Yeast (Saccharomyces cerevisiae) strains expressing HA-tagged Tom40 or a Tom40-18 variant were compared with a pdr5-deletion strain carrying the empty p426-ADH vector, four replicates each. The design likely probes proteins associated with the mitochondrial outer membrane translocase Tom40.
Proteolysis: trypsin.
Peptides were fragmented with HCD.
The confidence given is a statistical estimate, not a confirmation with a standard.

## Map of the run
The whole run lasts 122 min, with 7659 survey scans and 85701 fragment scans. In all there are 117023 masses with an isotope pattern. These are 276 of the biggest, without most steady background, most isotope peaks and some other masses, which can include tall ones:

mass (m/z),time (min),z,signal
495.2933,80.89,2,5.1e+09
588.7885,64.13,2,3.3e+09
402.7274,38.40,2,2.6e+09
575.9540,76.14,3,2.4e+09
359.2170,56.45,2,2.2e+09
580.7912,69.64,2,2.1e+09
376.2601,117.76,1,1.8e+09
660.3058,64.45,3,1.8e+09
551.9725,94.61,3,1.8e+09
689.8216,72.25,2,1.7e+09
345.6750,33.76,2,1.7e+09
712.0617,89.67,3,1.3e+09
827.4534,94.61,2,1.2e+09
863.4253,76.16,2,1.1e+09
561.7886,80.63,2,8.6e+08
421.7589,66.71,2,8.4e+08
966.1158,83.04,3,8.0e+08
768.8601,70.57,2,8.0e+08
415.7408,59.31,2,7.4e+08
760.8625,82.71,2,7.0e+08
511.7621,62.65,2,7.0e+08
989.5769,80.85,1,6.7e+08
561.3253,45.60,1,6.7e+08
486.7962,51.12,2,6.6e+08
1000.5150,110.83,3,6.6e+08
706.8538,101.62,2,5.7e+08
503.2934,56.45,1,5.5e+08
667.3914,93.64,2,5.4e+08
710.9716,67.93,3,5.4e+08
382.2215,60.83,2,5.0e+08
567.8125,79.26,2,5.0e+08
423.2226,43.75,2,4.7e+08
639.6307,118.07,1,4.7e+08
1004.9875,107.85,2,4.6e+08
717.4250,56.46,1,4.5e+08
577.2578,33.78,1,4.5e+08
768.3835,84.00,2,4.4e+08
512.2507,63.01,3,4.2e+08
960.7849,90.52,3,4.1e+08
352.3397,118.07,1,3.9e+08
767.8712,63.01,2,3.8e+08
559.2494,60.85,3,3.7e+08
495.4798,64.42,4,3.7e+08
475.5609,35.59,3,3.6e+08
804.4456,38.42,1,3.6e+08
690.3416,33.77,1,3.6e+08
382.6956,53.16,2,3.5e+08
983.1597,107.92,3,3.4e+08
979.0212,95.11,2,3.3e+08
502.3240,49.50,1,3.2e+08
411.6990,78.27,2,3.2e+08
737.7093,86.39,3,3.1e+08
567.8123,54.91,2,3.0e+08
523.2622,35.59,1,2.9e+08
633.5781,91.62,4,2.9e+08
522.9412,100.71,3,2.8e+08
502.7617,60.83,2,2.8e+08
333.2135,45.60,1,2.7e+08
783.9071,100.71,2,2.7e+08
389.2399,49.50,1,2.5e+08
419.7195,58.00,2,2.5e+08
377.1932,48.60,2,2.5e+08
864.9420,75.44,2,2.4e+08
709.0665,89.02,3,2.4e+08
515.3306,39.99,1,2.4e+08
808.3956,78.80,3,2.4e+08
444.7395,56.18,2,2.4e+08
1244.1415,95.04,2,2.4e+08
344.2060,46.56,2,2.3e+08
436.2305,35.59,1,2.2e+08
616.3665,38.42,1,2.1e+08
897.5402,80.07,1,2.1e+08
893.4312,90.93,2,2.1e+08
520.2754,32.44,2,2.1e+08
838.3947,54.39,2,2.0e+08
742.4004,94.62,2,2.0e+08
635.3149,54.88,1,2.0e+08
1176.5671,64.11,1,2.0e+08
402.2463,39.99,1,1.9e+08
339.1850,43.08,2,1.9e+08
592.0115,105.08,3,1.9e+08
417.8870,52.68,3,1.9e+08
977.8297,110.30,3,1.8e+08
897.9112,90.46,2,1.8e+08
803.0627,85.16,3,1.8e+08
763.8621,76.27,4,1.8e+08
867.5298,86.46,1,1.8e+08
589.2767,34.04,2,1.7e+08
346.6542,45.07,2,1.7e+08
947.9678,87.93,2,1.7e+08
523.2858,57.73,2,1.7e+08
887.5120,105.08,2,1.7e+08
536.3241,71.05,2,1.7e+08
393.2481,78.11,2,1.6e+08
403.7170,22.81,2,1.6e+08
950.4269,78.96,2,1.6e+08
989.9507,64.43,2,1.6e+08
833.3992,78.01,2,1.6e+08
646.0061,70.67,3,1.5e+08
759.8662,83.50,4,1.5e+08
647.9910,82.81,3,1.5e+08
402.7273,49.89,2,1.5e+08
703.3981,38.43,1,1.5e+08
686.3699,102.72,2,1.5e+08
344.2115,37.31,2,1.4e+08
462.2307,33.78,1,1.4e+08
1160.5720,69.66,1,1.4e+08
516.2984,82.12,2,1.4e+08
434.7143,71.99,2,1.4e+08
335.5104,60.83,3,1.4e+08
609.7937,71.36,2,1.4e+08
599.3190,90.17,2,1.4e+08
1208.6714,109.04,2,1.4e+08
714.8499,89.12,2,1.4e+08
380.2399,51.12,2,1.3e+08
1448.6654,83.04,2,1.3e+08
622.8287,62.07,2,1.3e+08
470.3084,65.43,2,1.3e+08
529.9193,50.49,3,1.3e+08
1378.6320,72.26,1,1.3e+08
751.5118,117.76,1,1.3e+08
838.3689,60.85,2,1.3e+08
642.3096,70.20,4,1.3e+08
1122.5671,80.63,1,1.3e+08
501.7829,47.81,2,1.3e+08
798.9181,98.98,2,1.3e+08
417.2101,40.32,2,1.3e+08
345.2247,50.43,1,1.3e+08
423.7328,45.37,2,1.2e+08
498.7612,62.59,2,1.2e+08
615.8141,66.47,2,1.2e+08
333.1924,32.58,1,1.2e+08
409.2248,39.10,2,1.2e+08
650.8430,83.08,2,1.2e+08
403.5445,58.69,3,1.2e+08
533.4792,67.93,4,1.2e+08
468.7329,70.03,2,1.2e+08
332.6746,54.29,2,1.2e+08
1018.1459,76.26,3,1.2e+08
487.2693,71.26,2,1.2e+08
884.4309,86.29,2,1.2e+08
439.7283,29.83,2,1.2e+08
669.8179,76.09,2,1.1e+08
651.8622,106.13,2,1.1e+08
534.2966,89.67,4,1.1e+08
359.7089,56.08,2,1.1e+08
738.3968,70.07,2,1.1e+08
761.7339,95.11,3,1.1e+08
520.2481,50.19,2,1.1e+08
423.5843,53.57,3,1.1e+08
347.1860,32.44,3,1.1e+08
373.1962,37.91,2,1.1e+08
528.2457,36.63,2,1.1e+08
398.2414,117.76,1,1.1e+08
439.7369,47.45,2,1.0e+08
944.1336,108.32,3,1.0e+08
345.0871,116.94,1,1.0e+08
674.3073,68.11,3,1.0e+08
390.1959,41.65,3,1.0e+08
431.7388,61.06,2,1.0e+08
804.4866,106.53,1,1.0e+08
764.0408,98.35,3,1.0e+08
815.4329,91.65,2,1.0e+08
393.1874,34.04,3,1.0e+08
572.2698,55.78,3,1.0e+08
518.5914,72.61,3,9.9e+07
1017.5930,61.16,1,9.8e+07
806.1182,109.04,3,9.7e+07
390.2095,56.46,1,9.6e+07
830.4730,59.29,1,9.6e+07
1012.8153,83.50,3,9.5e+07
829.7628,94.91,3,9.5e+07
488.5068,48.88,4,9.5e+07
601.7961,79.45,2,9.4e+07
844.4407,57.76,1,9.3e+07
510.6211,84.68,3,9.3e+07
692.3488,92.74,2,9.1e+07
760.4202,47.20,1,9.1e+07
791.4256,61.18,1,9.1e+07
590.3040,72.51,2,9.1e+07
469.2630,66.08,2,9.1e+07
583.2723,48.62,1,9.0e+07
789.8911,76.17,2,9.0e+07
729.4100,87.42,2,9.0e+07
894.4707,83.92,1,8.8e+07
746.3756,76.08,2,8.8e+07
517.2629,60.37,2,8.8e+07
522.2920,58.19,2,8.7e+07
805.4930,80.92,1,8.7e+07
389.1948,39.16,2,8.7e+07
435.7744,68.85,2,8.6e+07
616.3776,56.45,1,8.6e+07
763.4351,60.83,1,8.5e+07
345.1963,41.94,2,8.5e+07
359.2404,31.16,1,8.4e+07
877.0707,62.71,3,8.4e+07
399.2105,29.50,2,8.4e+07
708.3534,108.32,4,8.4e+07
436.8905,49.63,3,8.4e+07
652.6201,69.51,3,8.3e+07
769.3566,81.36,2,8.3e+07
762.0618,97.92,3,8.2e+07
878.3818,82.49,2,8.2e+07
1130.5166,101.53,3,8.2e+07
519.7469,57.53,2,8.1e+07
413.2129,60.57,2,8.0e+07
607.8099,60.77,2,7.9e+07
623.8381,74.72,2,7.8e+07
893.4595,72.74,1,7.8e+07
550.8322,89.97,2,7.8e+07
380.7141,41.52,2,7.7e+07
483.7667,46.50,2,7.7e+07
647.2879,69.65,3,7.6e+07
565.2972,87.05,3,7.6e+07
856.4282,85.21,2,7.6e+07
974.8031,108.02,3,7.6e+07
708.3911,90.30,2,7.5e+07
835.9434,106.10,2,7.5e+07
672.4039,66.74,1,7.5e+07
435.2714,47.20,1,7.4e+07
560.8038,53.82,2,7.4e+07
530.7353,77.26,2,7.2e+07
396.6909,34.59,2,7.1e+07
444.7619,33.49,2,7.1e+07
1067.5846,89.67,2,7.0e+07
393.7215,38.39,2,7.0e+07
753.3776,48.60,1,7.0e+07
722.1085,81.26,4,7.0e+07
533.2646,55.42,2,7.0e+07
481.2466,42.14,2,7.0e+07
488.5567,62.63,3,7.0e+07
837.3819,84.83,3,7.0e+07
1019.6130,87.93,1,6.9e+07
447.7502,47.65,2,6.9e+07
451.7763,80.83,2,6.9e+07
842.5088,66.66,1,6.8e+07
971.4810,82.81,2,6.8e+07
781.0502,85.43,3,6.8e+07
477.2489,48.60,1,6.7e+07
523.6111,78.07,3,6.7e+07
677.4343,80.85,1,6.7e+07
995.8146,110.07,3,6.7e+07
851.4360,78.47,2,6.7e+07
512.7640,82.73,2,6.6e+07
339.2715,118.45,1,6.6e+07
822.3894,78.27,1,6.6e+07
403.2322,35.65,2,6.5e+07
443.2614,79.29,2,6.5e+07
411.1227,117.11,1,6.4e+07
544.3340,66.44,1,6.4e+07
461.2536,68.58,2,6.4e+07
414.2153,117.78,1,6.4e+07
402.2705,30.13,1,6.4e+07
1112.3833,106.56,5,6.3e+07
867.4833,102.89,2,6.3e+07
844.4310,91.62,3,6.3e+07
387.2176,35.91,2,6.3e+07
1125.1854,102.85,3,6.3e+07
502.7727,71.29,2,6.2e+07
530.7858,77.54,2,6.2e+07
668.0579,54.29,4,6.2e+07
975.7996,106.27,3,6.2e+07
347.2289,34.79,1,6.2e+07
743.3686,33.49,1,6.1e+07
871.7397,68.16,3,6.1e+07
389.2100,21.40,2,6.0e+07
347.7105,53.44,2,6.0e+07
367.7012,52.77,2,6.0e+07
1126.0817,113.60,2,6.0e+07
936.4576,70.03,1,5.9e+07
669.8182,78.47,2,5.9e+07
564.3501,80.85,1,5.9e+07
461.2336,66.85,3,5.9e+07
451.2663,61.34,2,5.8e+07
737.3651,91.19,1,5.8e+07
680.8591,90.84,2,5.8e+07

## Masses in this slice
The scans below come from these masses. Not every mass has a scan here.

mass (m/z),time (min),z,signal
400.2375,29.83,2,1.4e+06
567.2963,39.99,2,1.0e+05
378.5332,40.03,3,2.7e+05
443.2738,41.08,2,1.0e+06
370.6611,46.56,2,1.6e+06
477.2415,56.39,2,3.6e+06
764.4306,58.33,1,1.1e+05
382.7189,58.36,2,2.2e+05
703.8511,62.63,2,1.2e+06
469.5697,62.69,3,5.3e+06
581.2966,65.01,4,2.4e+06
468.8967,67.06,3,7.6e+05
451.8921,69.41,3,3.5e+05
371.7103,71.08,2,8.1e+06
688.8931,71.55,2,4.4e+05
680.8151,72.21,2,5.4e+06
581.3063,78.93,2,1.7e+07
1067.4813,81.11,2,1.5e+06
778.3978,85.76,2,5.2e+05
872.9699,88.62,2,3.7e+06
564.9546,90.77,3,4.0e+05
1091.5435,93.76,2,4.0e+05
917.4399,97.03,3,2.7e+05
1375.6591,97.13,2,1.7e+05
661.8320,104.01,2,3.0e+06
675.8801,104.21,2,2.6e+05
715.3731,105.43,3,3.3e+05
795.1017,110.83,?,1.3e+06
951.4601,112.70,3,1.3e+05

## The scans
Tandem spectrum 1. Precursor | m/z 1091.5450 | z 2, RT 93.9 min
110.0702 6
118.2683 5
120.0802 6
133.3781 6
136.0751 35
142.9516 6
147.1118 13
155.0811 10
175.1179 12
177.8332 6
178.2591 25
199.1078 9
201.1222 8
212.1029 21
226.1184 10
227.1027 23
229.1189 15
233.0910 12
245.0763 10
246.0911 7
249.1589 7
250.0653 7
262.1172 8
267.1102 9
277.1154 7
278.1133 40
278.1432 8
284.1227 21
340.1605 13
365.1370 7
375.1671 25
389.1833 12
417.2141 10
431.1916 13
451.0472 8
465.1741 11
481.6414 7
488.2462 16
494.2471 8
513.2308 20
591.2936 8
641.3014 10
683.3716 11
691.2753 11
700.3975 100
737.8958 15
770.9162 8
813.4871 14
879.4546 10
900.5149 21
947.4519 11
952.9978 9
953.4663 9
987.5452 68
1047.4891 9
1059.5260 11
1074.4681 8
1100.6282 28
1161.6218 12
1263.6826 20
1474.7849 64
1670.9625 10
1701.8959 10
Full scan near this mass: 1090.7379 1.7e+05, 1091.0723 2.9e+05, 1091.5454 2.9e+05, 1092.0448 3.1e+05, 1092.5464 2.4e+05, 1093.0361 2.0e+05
Candidate: YNFGPEPNYISSLPNQTLK - near certain, 99%
Fragment ions: 700.3975 [y6+], 987.5452 [y9+], 1474.7849 [y13+], 278.1133 [b2+], 136.0751 [imm. Y], 1100.6282 [y10+], 375.1671 [PNY internal], 227.1027 [PE internal], 900.5149 [y8+], 284.1227 [GPE internal], 212.1029 [PN internal], 1263.6826 [y11+], 488.2462 [PNYI internal], 737.8958 [y13++], 813.4871 [y7+], 147.1118 [y1+], 340.1605 [PNQ internal], 431.1916 [FGPE internal], 691.2753 [b6-NH3+], 683.3716 [y6-NH3+], 465.1741 [b4-NH3+], 155.0811 [GP internal], 879.4546 [y16++], 199.1078 [PE-CO internal], 952.9978 [y17++], 201.1222 [IS internal], 262.1172 [NF internal], 120.0802 [imm. F]

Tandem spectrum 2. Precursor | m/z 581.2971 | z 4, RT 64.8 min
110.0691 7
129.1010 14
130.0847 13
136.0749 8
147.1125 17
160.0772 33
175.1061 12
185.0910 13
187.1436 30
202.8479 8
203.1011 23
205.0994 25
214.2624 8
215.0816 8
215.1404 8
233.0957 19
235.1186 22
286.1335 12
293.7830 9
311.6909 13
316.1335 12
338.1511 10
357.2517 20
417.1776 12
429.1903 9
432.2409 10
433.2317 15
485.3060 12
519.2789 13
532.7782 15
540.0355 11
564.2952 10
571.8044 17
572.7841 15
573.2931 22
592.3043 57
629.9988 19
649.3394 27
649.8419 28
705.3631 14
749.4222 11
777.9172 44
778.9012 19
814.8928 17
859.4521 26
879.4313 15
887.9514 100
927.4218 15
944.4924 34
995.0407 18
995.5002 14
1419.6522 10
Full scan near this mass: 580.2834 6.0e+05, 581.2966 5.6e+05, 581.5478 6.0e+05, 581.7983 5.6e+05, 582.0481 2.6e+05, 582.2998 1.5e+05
Candidate: MTTTIGYGSLHAGSHSVHGAPLK - very likely, 90%
Fragment ions: 887.9514 [y18++], 592.3043 [y18+++], 777.9172 [y16++], 944.4924 [y19++], 187.1436 [TI-CO internal], 649.8419 [y13++ isotope], 649.3394 [y13++], 859.4521 [y17++], 205.0994 [a2+], 203.1011 [TT internal], 573.2931 [y17+++], 357.2517 [y3+], 233.0957 [b2+], 629.9988 [y19+++], 147.1125 [y1+], 571.8044 [y12-H2O++], 433.2317 [y13+++], 879.4313 [y18-NH3++], 572.7841 [b11-H2O++], 129.1010 [y1-H2O+], 130.0847 [y1-NH3+], 185.0910 [TT-H2O internal], 311.6909 [y6++], 175.1061 [TT-CO internal], 485.3060 [y5+], 316.1335 [b3-H2O+], 417.1776 [b4-H2O+], 136.0749 [imm. Y], 215.1404 [TI internal], 215.0816 [b2-H2O+], 110.0691 [imm. H]

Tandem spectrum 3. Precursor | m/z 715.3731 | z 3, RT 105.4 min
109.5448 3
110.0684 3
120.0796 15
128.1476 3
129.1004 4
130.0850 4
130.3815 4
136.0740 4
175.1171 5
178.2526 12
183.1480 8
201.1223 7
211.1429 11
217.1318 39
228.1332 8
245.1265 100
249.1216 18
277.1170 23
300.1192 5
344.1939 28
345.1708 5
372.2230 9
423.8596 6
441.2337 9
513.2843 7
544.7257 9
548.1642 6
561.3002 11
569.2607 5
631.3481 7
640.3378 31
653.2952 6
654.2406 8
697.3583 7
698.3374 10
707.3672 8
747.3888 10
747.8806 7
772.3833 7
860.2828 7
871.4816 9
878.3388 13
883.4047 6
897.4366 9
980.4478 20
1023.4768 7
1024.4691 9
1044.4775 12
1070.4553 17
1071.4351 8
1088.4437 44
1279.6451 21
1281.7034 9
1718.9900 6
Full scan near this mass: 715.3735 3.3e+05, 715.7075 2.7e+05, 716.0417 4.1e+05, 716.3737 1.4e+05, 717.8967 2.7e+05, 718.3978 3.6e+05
Candidate: FELNFTLPITAHEN(deam)DLIR - toss-up, 60%
Fragment ions: 640.3378 [y11++], 277.1170 [b2+], 1279.6451 [y11+], 249.1216 [a2+], 120.0796 [imm. F], 747.3888 [y13++], 897.4366 [y7+], 631.3481 [y5+], 175.1171 [y1+], 110.0684 [imm. H]

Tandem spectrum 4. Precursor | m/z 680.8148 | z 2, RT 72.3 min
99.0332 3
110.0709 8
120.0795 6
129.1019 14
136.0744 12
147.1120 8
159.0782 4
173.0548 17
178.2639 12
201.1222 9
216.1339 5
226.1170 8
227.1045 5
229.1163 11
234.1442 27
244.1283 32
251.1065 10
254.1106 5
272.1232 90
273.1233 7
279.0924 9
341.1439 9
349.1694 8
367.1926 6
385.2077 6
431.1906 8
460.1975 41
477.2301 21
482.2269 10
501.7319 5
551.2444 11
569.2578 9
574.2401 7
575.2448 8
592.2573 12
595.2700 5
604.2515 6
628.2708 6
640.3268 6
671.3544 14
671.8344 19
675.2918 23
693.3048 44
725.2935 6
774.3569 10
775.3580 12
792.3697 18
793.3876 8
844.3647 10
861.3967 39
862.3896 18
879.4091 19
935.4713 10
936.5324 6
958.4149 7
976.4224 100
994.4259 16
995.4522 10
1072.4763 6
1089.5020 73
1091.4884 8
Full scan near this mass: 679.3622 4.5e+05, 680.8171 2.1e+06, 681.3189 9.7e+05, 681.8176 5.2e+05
Candidate: DGVLDS(-h2o)VTDQDSK - toss-up, 55%; DGVLD(-h2o)SVTDQDSK - long shot, 30%
Fragment ions under the best match: 976.4224 [y9+], 272.1232 [b3+], 1089.5020 [y10+], 693.3048 [y6+], 460.1975 [y4-NH3+], 861.3967 [y8+], 244.1283 [a3+], 234.1442 [y2+], 675.2918 [y6-H2O+], 477.2301 [y4+], 792.3697 [y7+], 173.0548 [b2+], 129.1019 [y1-H2O+], 592.2573 [y5+], 551.2444 [b6-H2O+], 229.1163 [LD internal], 482.2269 [b5-H2O+], 844.3647 [y8-NH3+], 774.3569 [y7-H2O+], 201.1222 [VT internal], 569.2578 [b6+], 349.1694 [y3+], 147.1120 [y1+], 958.4149 [y9-H2O+], 574.2401 [y5-H2O+], 385.2077 [b4+], 367.1926 [b4-H2O+], 1072.4763 [y10-NH3+], 216.1339 [y2-H2O+], 254.1106 [b3-H2O+]

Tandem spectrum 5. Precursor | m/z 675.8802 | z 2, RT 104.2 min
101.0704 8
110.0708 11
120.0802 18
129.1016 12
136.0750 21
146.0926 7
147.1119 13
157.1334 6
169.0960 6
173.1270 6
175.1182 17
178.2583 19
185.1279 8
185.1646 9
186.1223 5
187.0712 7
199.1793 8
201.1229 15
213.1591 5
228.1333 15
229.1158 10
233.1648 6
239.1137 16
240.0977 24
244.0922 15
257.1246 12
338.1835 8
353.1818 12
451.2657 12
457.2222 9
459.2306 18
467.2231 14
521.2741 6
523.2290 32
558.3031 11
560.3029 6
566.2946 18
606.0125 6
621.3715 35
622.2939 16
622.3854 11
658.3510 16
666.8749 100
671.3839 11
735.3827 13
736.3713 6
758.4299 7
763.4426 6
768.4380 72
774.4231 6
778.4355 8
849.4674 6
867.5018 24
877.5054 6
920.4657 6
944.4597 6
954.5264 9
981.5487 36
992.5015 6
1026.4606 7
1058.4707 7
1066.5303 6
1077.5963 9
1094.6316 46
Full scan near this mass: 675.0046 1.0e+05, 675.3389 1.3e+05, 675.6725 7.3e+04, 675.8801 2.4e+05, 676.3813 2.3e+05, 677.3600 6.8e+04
Candidate: QQLNVFGIIYR - near certain, 99%
Fragment ions: 666.8749 [parent-H2O++], 768.4380 [y6+], 1094.6316 [y9+], 981.5487 [y8+], 621.3715 [y5+], 867.5018 [y7+], 240.0977 [b2-NH3+], 136.0750 [imm. Y], 566.2946 [b5-NH3+], 120.0802 [imm. F], 175.1182 [y1+], 239.1137 [b2-H2O+], 228.1333 [LN internal], 467.2231 [b4-NH3+], 257.1246 [b2+], 353.1818 [b3-NH3+], 451.2657 [y3+], 1077.5963 [y9-NH3+], 338.1835 [y2+], 101.0704 [a1+]

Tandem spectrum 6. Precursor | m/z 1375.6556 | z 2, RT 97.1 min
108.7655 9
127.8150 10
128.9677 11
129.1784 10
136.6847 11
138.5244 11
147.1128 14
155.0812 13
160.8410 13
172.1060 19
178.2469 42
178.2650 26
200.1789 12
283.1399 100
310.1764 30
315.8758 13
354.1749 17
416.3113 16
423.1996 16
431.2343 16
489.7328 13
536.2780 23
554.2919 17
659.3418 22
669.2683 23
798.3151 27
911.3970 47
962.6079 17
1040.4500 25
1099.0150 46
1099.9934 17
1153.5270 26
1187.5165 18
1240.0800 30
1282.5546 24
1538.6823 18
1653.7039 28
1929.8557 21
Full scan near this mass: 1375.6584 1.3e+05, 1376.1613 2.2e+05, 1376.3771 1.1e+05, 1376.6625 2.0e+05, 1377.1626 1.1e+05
Candidate: LSAPGQPGLYIDQQELELEEDDYK - near certain, 99%
Fragment ions: 283.1399 [PGQ internal], 911.3970 [y7+], 1099.0150 [y18++], 310.1764 [y2+], 1240.0800 [y21++], 1653.7039 [y13+], 798.3151 [y6+], 1153.5270 [y9+], 1040.4500 [y8+], 1282.5546 [y10+], 536.2780 [b6-H2O+], 669.2683 [y5+], 659.3418 [PGLYID internal], 1929.8557 [y15+], 1538.6823 [y12+], 354.1749 [APGQ internal], 554.2919 [b6+], 147.1128 [y1+], 155.0812 [PG internal]

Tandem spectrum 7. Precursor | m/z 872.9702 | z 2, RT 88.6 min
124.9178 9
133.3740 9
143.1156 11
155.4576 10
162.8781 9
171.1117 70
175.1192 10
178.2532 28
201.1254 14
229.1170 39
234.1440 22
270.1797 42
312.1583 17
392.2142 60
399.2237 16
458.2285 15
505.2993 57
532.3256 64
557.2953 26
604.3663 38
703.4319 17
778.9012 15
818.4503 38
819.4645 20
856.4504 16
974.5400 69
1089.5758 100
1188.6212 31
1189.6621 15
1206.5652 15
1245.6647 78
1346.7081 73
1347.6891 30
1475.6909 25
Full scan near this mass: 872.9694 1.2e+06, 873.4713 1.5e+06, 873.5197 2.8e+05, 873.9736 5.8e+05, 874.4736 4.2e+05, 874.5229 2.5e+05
Candidate: VAVETGVDGVDVVIGTSK - near certain, 99%
Fragment ions: 1089.5758 [y11+], 1245.6647 [y13+], 1346.7081 [y14+], 171.1117 [b2+], 974.5400 [y10+], 392.2142 [y4+], 505.2993 [y5+], 270.1797 [b3+], 229.1170 [VE internal], 818.4503 [y8+], 604.3663 [y6+], 557.2953 [b6+], 234.1440 [y2+], 703.4319 [y7+], 399.2237 [b4+], 778.9012 [y16-H2O++], 143.1156 [a2+]

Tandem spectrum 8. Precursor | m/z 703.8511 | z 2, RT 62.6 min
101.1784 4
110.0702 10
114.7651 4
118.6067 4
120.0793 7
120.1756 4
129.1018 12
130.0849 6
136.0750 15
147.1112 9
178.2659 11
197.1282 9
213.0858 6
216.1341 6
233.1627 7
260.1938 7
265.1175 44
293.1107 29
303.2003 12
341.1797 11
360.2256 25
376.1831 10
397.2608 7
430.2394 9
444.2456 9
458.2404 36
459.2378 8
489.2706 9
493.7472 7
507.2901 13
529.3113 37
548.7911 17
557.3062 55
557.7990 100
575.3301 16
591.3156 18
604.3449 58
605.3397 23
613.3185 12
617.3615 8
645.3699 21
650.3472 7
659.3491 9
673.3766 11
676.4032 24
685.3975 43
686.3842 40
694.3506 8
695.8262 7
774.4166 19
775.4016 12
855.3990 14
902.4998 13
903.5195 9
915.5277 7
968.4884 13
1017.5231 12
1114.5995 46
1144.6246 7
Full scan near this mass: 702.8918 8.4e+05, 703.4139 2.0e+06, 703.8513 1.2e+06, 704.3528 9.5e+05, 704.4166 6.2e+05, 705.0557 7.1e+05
Candidate: YEPDKTFEHLK - near certain, 99%
Fragment ions: 557.7990 [y9++], 1114.5995 [y9+], 265.1175 [a2+], 293.1107 [b2+], 774.4166 [y6+], 548.7911 [y9-H2O++], 136.0750 [imm. Y], 902.4998 [y7+], 1017.5231 [y8+], 129.1018 [y1-H2O+], 613.3185 [y10-H2O++], 673.3766 [y5+], 341.1797 [PDK internal], 110.0702 [imm. H], 147.1112 [y1+], 260.1938 [y2+], 397.2608 [y3+], 120.0793 [imm. F], 130.0849 [y1-NH3+]

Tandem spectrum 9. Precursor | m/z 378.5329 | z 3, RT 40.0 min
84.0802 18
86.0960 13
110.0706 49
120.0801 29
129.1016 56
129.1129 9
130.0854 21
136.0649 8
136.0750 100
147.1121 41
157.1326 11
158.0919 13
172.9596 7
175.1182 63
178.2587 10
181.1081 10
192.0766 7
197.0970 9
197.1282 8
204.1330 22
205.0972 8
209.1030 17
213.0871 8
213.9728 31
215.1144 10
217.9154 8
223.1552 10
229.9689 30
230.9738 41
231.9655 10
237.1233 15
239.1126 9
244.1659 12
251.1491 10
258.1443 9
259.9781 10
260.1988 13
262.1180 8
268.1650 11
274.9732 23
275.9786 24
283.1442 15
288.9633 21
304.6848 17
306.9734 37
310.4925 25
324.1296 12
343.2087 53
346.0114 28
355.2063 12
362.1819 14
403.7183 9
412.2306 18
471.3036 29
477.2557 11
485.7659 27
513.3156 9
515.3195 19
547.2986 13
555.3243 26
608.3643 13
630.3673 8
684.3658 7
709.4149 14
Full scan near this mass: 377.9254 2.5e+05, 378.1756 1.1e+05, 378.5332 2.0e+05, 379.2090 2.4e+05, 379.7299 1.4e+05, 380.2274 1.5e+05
Candidate: YFNTHKPAR - near certain, 99%
Fragment ions: 136.0750 [imm. Y], 175.1182 [y1+], 343.2087 [y3+], 110.0706 [imm. H], 471.3036 [y4+], 120.0801 [imm. F], 485.7659 [y8++], 412.2306 [y7++], 84.0802 [imm. K-NH3], 304.6848 [y5++], 283.1442 [a2+], 709.4149 [y6+], 158.0919 [y1-NH3+], 608.3643 [y5+], 355.2063 [y6++], 477.2557 [y8-NH3++], 403.7183 [y7-NH3++], 129.1129 [imm. R]

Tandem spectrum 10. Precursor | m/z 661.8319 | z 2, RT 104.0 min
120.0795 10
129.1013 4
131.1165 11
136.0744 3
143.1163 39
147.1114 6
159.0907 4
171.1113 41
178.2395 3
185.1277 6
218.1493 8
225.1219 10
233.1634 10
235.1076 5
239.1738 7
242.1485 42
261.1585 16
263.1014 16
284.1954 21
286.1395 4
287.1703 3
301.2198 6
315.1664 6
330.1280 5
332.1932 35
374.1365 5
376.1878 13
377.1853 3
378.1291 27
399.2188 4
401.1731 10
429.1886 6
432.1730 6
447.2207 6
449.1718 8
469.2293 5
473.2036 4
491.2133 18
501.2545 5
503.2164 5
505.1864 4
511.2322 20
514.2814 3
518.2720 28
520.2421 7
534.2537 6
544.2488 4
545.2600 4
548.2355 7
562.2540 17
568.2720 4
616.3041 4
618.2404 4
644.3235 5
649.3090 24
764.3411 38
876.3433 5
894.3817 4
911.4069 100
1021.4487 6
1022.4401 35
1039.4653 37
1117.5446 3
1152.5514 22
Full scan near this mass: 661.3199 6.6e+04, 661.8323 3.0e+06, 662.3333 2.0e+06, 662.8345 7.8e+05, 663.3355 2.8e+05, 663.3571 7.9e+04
Candidate: GILQFDMWNAK - near certain, 99%
Fragment ions: 911.4069 [y7+], 242.1485 [LQ internal], 171.1113 [b2+], 143.1163 [a2+], 764.3411 [y6+], 1039.4653 [y8+], 332.1932 [y3+], 1022.4401 [y8-NH3+], 518.2720 [y4+], 649.3090 [y5+], 1152.5514 [y9+], 284.1954 [b3+], 511.2322 [y8-H2O++], 263.1014 [FD internal], 120.0795 [imm. F], 218.1493 [y2+], 520.2421 [y8++], 432.1730 [MWN internal], 315.1664 [y3-NH3+], 147.1114 [y1+], 1021.4487 [y8-H2O+], 235.1076 [FD-CO internal], 501.2545 [y4-NH3+], 129.1013 [y1-H2O+], 568.2720 [y9-NH3++], 894.3817 [y7-NH3+], 159.0907 [imm. W]

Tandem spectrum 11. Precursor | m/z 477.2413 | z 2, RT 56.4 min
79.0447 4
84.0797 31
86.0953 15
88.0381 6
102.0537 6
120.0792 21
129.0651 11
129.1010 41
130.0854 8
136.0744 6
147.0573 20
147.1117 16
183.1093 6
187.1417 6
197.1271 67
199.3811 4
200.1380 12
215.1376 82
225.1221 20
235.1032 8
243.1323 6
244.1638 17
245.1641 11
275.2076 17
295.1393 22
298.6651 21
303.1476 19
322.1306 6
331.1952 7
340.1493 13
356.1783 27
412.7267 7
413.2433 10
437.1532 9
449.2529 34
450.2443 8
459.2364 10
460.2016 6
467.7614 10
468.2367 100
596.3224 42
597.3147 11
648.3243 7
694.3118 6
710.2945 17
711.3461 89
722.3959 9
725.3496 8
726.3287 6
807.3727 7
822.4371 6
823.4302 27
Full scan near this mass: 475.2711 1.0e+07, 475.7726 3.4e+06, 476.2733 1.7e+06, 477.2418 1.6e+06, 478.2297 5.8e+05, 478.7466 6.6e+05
Candidate: EIDFC[+71.0371]KK - very likely, 90%
Fragment ions: 468.2367 [parent-H2O++], 711.3461 [y5+], 215.1376 [a2+], 596.3224 [y4+], 129.1010 [y1-H2O+], 449.2529 [y3+], 84.0797 [imm. K-NH3], 356.1783 [y5++], 120.0792 [imm. F], 298.6651 [y4++], 225.1221 [b2-H2O+], 303.1476 [C[+71.0371]K internal], 275.2076 [y2+], 147.1117 [y1+], 86.0953 [imm. L/I], 340.1493 [b3-H2O+], 130.0854 [y1-NH3+], 807.3727 [b6+], 412.7267 [y6++], 88.0381 [imm. D], 694.3118 [y5-NH3+], 102.0537 [a1+], 243.1323 [b2+]

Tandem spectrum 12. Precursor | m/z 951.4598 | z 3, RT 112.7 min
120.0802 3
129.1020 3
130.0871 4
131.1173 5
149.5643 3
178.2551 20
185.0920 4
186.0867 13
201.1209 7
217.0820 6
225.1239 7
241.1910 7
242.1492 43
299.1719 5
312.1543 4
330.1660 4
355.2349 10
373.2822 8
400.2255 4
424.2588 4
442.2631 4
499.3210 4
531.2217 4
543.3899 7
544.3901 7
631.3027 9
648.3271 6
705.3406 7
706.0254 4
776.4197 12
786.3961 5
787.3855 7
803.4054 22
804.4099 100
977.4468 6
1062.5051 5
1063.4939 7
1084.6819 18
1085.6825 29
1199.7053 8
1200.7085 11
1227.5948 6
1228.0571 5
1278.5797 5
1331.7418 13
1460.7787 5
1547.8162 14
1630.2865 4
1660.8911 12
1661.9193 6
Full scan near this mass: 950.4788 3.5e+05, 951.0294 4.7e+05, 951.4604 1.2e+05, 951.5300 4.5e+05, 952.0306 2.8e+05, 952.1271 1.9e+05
Candidate: GQLTTVEGLLSEM(ox)IDDLSQDQEMRK - toss-up, 55%; GQLTTVEGLLSEMIDDLSQDQEM(ox)RK - long shot, 35%
Fragment ions under the best match: 186.0867 [b2+], 977.4468 [y16++], 786.3961 [b8+], 1062.5051 [y18++], 299.1719 [b3+], 130.0871 [y1-NH3+], 400.2255 [b4+], 129.1020 [y1-H2O+]

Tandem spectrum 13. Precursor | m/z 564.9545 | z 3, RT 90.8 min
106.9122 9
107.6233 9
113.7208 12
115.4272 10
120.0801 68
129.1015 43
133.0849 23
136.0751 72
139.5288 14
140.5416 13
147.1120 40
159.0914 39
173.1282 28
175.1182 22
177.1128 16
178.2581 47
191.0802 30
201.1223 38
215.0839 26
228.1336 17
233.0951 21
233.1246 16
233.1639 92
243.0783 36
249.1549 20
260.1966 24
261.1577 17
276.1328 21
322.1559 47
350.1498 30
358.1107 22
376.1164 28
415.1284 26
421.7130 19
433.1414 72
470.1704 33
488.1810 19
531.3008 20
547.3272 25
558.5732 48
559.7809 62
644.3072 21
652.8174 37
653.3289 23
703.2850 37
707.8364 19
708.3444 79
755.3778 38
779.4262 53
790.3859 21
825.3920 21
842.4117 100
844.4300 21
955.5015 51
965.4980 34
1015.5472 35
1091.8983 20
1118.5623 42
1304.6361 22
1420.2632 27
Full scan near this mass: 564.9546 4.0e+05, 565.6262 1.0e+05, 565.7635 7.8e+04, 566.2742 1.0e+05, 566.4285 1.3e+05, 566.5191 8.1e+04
Candidate: IFQWYLSSHELNR - near certain, 99%
Fragment ions: 842.4117 [y7+], 233.1639 [a2+], 708.3444 [y11-NH3++], 136.0751 [imm. Y], 120.0801 [imm. F], 559.7809 [y9++], 955.5015 [y8+], 322.1559 [WY-CO internal], 1118.5623 [y9+], 159.0914 [imm. W], 755.3778 [y6+], 201.1223 [LS internal], 652.8174 [y10++], 350.1498 [WY internal], 173.1282 [LS-CO internal], 1304.6361 [y10+], 175.1182 [y1+], 825.3920 [y7-NH3+], 644.3072 [y10-NH3++], 790.3859 [y12++], 276.1328 [FQ internal], 707.8364 [y11-H2O++], 421.7130 [y7++], 228.1336 [LN internal], 261.1577 [b2+]

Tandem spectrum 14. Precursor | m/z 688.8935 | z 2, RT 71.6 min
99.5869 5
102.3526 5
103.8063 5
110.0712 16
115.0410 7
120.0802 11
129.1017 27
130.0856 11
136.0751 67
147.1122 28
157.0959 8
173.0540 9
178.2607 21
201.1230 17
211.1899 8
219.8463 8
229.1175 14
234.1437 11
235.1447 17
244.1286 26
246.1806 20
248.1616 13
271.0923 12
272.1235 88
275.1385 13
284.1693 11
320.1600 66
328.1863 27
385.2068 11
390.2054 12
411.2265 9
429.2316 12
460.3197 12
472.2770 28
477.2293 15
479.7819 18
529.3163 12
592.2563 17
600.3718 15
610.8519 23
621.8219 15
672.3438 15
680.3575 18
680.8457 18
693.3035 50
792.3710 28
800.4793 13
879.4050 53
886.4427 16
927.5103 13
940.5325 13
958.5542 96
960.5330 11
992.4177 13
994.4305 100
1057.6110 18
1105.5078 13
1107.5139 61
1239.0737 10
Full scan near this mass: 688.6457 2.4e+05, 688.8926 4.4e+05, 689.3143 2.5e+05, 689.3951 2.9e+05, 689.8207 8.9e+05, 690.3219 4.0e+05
Candidate: GVYVGTLSKPEVK - near certain, 99%
Fragment ions: 958.5542 [y9+], 136.0751 [imm. Y], 320.1600 [b3+], 472.2770 [y4+], 147.1122 [y1+], 129.1017 [a2+], 610.8519 [y11++], 246.1806 [y2+], 1057.6110 [y10+], 479.7819 [y9++], 600.3718 [y5+], 800.4793 [y7+], 940.5325 [y9-H2O+], 529.3163 [y10++], 130.0856 [y1-NH3+], 157.0959 [b2+]

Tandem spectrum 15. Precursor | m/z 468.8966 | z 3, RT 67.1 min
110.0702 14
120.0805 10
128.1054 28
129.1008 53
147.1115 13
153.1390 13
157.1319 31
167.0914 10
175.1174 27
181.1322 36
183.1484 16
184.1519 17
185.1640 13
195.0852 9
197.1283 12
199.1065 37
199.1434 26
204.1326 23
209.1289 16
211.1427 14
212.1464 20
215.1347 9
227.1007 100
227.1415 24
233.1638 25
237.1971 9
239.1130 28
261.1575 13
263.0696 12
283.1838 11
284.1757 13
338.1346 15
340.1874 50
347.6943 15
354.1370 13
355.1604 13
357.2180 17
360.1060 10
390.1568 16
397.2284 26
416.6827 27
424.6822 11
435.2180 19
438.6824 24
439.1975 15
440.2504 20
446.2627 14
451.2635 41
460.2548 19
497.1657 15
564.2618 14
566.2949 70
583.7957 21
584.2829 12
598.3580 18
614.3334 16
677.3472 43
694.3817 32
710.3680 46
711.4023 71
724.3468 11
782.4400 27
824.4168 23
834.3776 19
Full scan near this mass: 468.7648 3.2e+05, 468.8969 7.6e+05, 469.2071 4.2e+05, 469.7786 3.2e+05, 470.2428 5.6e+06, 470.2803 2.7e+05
Candidate: THDDELKDYIR - near certain, 99%
Fragment ions: 566.2949 [y4+], 677.3472 [y5-NH3+], 451.2635 [y3+], 694.3817 [y5+], 239.1130 [b2+], 175.1174 [y1+], 583.7957 [y9++], 347.6943 [y5++], 110.0702 [imm. H], 354.1370 [b3+]

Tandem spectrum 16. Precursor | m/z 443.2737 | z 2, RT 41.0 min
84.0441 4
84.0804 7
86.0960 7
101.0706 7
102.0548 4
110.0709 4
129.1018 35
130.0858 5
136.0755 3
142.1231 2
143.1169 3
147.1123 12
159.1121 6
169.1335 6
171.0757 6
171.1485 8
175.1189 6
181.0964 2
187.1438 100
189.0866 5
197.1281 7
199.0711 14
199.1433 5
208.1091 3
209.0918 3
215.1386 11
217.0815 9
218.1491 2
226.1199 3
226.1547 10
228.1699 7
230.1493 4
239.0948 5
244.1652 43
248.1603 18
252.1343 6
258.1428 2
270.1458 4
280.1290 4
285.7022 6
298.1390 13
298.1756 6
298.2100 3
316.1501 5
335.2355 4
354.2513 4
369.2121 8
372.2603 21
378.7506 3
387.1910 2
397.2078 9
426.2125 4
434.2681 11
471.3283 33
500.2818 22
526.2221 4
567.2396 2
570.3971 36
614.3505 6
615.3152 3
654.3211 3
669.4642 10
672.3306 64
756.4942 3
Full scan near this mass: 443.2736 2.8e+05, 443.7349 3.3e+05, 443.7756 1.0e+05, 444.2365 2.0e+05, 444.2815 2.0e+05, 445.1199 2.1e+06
Candidate: ESVVVKPK - near certain, 99%
Fragment ions: 244.1652 [y2+], 570.3971 [y5+], 129.1018 [y1-H2O+], 471.3283 [y4+], 372.2603 [y3+], 199.0711 [b2-H2O+], 298.1390 [b3-H2O+], 147.1123 [y1+], 434.2681 [parent-H2O++], 226.1547 [y2-H2O+], 669.4642 [y6+], 397.2078 [b4-H2O+], 217.0815 [b2+], 84.0804 [imm. K-NH3], 285.7022 [y5++], 189.0866 [a2+], 316.1501 [b3+], 130.0858 [y1-NH3+], 84.0441 [imm. E-H2O], 354.2513 [y3-H2O+], 102.0548 [a1+], 335.2355 [y6++], 756.4942 [y7+], 378.7506 [y7++], 298.2100 [VVV internal]

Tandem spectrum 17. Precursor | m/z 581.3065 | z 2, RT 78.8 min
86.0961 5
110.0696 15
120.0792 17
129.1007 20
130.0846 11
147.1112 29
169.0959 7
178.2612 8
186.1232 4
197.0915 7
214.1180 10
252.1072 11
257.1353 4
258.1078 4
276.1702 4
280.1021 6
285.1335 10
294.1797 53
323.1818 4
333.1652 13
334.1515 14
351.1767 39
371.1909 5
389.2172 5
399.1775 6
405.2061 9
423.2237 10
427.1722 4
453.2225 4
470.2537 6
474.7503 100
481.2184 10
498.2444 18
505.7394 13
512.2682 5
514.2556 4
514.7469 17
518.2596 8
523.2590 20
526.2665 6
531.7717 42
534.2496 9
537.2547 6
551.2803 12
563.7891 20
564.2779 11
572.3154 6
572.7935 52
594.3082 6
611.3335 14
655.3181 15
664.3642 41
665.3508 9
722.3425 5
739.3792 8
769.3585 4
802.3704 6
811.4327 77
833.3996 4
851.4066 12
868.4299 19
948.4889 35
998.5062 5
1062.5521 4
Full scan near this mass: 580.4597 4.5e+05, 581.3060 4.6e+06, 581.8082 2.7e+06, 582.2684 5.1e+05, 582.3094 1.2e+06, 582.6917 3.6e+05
Candidate: VNHFIQEFK - near certain, 99%
Fragment ions: 474.7503 [y7++], 811.4327 [y6+], 294.1797 [y2+], 572.7935 [parent-NH3++], 531.7717 [y8++], 664.3642 [y5+], 351.1767 [b3+], 948.4889 [y7+], 147.1112 [y1+], 523.2590 [y8-NH3++], 129.1007 [y1-H2O+], 868.4299 [b7+], 498.2444 [b4+], 120.0792 [imm. F], 110.0696 [imm. H], 334.1515 [b3-NH3+], 611.3335 [b5+], 333.1652 [b3-H2O+], 851.4066 [b7-NH3+], 551.2803 [y4+], 130.0846 [y1-NH3+], 252.1072 [NH internal], 214.1180 [b2+], 481.2184 [b4-NH3+], 423.2237 [y3+], 285.1335 [HF internal], 534.2496 [y4-NH3+], 405.2061 [y3-H2O+], 739.3792 [b6+], 518.2596 [FIQE internal], 197.0915 [b2-NH3+], 594.3082 [b5-NH3+], 399.1775 [NHF internal], 371.1909 [IQE internal], 389.2172 [FIQ internal], 86.0961 [imm. L/I], 258.1078 [QE internal], 276.1702 [y2-H2O+], 186.1232 [a2+], 323.1818 [a3+]

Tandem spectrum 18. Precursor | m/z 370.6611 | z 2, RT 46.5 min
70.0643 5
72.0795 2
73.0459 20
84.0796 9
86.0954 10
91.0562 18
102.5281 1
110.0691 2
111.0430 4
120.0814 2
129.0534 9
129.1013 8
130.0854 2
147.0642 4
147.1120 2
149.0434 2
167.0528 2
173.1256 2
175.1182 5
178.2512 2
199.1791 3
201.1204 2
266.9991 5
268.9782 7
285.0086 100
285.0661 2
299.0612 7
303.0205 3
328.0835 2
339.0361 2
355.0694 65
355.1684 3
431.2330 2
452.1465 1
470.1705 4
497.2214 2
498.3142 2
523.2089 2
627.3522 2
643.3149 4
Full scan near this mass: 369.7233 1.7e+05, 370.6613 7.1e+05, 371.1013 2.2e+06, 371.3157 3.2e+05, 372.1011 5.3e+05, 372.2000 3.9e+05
Candidate: not identified

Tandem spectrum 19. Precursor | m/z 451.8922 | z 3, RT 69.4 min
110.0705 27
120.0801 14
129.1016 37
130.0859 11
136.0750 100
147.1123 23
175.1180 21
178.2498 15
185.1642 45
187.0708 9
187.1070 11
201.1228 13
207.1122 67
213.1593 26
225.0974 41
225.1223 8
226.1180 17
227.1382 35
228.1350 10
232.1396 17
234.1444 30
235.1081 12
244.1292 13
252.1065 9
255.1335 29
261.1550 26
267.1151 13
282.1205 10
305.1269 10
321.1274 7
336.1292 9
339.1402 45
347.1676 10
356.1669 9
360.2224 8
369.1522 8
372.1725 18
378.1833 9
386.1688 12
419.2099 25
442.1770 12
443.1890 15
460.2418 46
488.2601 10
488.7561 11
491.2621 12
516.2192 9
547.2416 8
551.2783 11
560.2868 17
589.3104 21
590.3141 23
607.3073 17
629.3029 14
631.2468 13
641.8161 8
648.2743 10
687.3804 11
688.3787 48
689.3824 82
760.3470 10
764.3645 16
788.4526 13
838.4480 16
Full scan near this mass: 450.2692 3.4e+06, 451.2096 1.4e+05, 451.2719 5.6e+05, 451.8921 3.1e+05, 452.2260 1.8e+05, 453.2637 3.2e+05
Candidate: AYSGHSFIMVNK - near certain, 99%
Fragment ions: 136.0750 [imm. Y], 207.1122 [a2+], 129.1016 [y1-H2O+], 110.0705 [imm. H], 261.1550 [y2+], 147.1123 [y1+], 560.2868 [y10++], 838.4480 [y7+], 120.0801 [imm. F], 244.1292 [y2-NH3+], 235.1081 [b2+], 491.2621 [y4+], 130.0859 [y1-NH3+], 551.2783 [y10-H2O++], 282.1205 [SGH internal], 488.2601 [y8++], 516.2192 [b5+], 641.8161 [y11++], 360.2224 [y3+], 369.1522 [SGHS internal]

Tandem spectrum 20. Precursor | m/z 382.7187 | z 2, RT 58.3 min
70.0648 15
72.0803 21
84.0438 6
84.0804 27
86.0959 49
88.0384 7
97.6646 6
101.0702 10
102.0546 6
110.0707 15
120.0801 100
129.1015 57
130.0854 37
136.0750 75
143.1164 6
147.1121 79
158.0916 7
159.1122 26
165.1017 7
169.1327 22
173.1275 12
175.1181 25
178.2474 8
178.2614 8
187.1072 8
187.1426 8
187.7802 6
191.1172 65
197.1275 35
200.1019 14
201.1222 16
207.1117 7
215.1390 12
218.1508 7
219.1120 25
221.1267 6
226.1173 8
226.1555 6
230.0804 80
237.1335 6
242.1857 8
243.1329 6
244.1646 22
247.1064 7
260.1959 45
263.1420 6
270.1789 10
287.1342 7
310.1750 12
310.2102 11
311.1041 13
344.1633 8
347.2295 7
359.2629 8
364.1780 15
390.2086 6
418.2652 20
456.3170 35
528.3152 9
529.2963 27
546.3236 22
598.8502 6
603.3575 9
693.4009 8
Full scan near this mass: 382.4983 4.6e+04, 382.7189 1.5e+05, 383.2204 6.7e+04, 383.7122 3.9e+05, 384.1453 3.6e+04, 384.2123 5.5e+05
Candidate: AFQASIK - near certain, 99%
Fragment ions: 120.0801 [imm. F], 147.1121 [y1+], 191.1172 [a2+], 129.1015 [y1-H2O+], 86.0959 [imm. L/I], 260.1959 [y2+], 130.0854 [y1-NH3+], 84.0804 [imm. K-NH3], 529.2963 [y5-NH3+], 219.1120 [b2+], 546.3236 [y5+], 418.2652 [y4+], 201.1222 [y4-NH3++], 200.1019 [QA internal], 101.0702 [imm. Q], 528.3152 [y5-H2O+], 693.4009 [y6+], 242.1857 [y2-H2O+], 347.2295 [y3+], 287.1342 [QAS internal], 84.0438 [imm. Q-NH3]

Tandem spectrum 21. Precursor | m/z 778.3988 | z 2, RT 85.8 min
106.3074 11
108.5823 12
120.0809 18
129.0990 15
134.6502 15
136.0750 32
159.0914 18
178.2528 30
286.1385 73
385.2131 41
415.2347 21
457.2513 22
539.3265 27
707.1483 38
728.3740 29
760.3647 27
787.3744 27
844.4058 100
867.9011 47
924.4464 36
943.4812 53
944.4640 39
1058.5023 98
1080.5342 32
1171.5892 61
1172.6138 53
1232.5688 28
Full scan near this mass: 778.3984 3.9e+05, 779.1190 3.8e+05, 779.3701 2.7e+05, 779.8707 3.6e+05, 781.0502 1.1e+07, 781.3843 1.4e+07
Candidate: GDLVLDVGC[+71.0371]GVGGPAR - very likely, 90%
Fragment ions: 844.4058 [y9+], 1058.5023 [y11+], 286.1385 [b3+], 1171.5892 [y12+], 943.4812 [y10+], 385.2131 [b4+], 787.3744 [y8+], 457.2513 [y5+]

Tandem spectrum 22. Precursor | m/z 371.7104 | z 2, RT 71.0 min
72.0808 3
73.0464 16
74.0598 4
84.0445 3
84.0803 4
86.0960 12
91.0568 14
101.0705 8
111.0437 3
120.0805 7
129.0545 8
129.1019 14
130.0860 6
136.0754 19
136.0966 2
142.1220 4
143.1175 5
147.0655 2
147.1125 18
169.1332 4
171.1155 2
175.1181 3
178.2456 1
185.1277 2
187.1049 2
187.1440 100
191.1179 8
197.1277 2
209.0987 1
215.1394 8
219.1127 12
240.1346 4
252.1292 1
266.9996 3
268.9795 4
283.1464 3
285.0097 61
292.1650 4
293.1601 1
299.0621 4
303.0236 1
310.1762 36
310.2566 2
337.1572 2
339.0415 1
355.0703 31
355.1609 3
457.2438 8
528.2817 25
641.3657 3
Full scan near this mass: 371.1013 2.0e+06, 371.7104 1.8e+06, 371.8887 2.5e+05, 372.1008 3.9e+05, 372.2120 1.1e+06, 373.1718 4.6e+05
Candidate: unknown

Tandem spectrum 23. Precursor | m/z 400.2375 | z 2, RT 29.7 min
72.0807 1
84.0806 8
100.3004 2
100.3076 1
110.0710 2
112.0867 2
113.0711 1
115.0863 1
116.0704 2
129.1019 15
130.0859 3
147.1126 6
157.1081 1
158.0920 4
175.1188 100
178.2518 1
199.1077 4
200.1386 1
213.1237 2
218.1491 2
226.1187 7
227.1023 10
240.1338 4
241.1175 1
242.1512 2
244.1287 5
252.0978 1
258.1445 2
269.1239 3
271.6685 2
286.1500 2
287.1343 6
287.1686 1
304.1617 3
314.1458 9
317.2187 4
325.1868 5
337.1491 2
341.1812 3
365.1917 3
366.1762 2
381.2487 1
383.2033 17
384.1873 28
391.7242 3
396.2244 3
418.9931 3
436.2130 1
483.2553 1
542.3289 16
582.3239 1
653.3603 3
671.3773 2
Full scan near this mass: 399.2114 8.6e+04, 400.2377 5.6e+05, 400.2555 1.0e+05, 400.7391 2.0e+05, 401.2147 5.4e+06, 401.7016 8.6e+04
Candidate: KEPQVAK - near certain, 99%
Fragment ions: 542.3289 [y5+], 129.1019 [y1-H2O+], 84.0806 [imm. K-NH3], 147.1126 [y1+], 240.1338 [b2-H2O+], 317.2187 [y3+], 391.7242 [parent-NH3++], 653.3603 [b6+], 130.0859 [y1-NH3+], 271.6685 [y5++], 258.1445 [b2+], 671.3773 [y6+], 218.1491 [y2+], 241.1175 [b2-NH3+], 582.3239 [b5+], 483.2553 [b4+], 200.1386 [y2-H2O+], 72.0807 [imm. V]

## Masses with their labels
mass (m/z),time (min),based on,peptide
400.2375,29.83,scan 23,KEPQVAK
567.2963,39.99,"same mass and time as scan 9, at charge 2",YFNTHKPAR
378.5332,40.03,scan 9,YFNTHKPAR
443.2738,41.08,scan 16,ESVVVKPK
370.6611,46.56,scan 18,unassigned
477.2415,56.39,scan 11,EIDFC[+71.0371]KK
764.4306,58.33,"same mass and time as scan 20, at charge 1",AFQASIK
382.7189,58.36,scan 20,AFQASIK
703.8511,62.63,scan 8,YEPDKTFEHLK
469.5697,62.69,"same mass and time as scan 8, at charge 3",YEPDKTFEHLK
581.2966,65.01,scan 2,MTTTIGYGSLHAGSHSVHGAPLK
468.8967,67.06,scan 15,THDDELKDYIR
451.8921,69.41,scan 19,AYSGHSFIMVNK
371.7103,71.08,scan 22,unassigned
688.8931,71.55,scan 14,GVYVGTLSKPEVK
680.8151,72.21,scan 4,DGVLDS(-h2o)VTDQDSK (site uncertain)
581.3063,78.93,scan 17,VNHFIQEFK
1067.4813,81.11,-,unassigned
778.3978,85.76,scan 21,GDLVLDVGC[+71.0371]GVGGPAR
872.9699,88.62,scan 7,VAVETGVDGVDVVIGTSK
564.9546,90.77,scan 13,IFQWYLSSHELNR
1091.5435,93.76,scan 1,YNFGPEPNYISSLPNQTLK
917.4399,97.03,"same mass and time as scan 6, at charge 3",LSAPGQPGLYIDQQELELEEDDYK
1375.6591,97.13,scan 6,LSAPGQPGLYIDQQELELEEDDYK
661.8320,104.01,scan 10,GILQFDMWNAK
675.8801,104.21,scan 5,QQLNVFGIIYR
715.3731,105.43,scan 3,FELNFTLPITAHEN(deam)DLIR (uncertain)
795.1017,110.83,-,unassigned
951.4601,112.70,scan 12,GQLTTVEGLLSEM(ox)IDDLSQDQEMRK (site uncertain)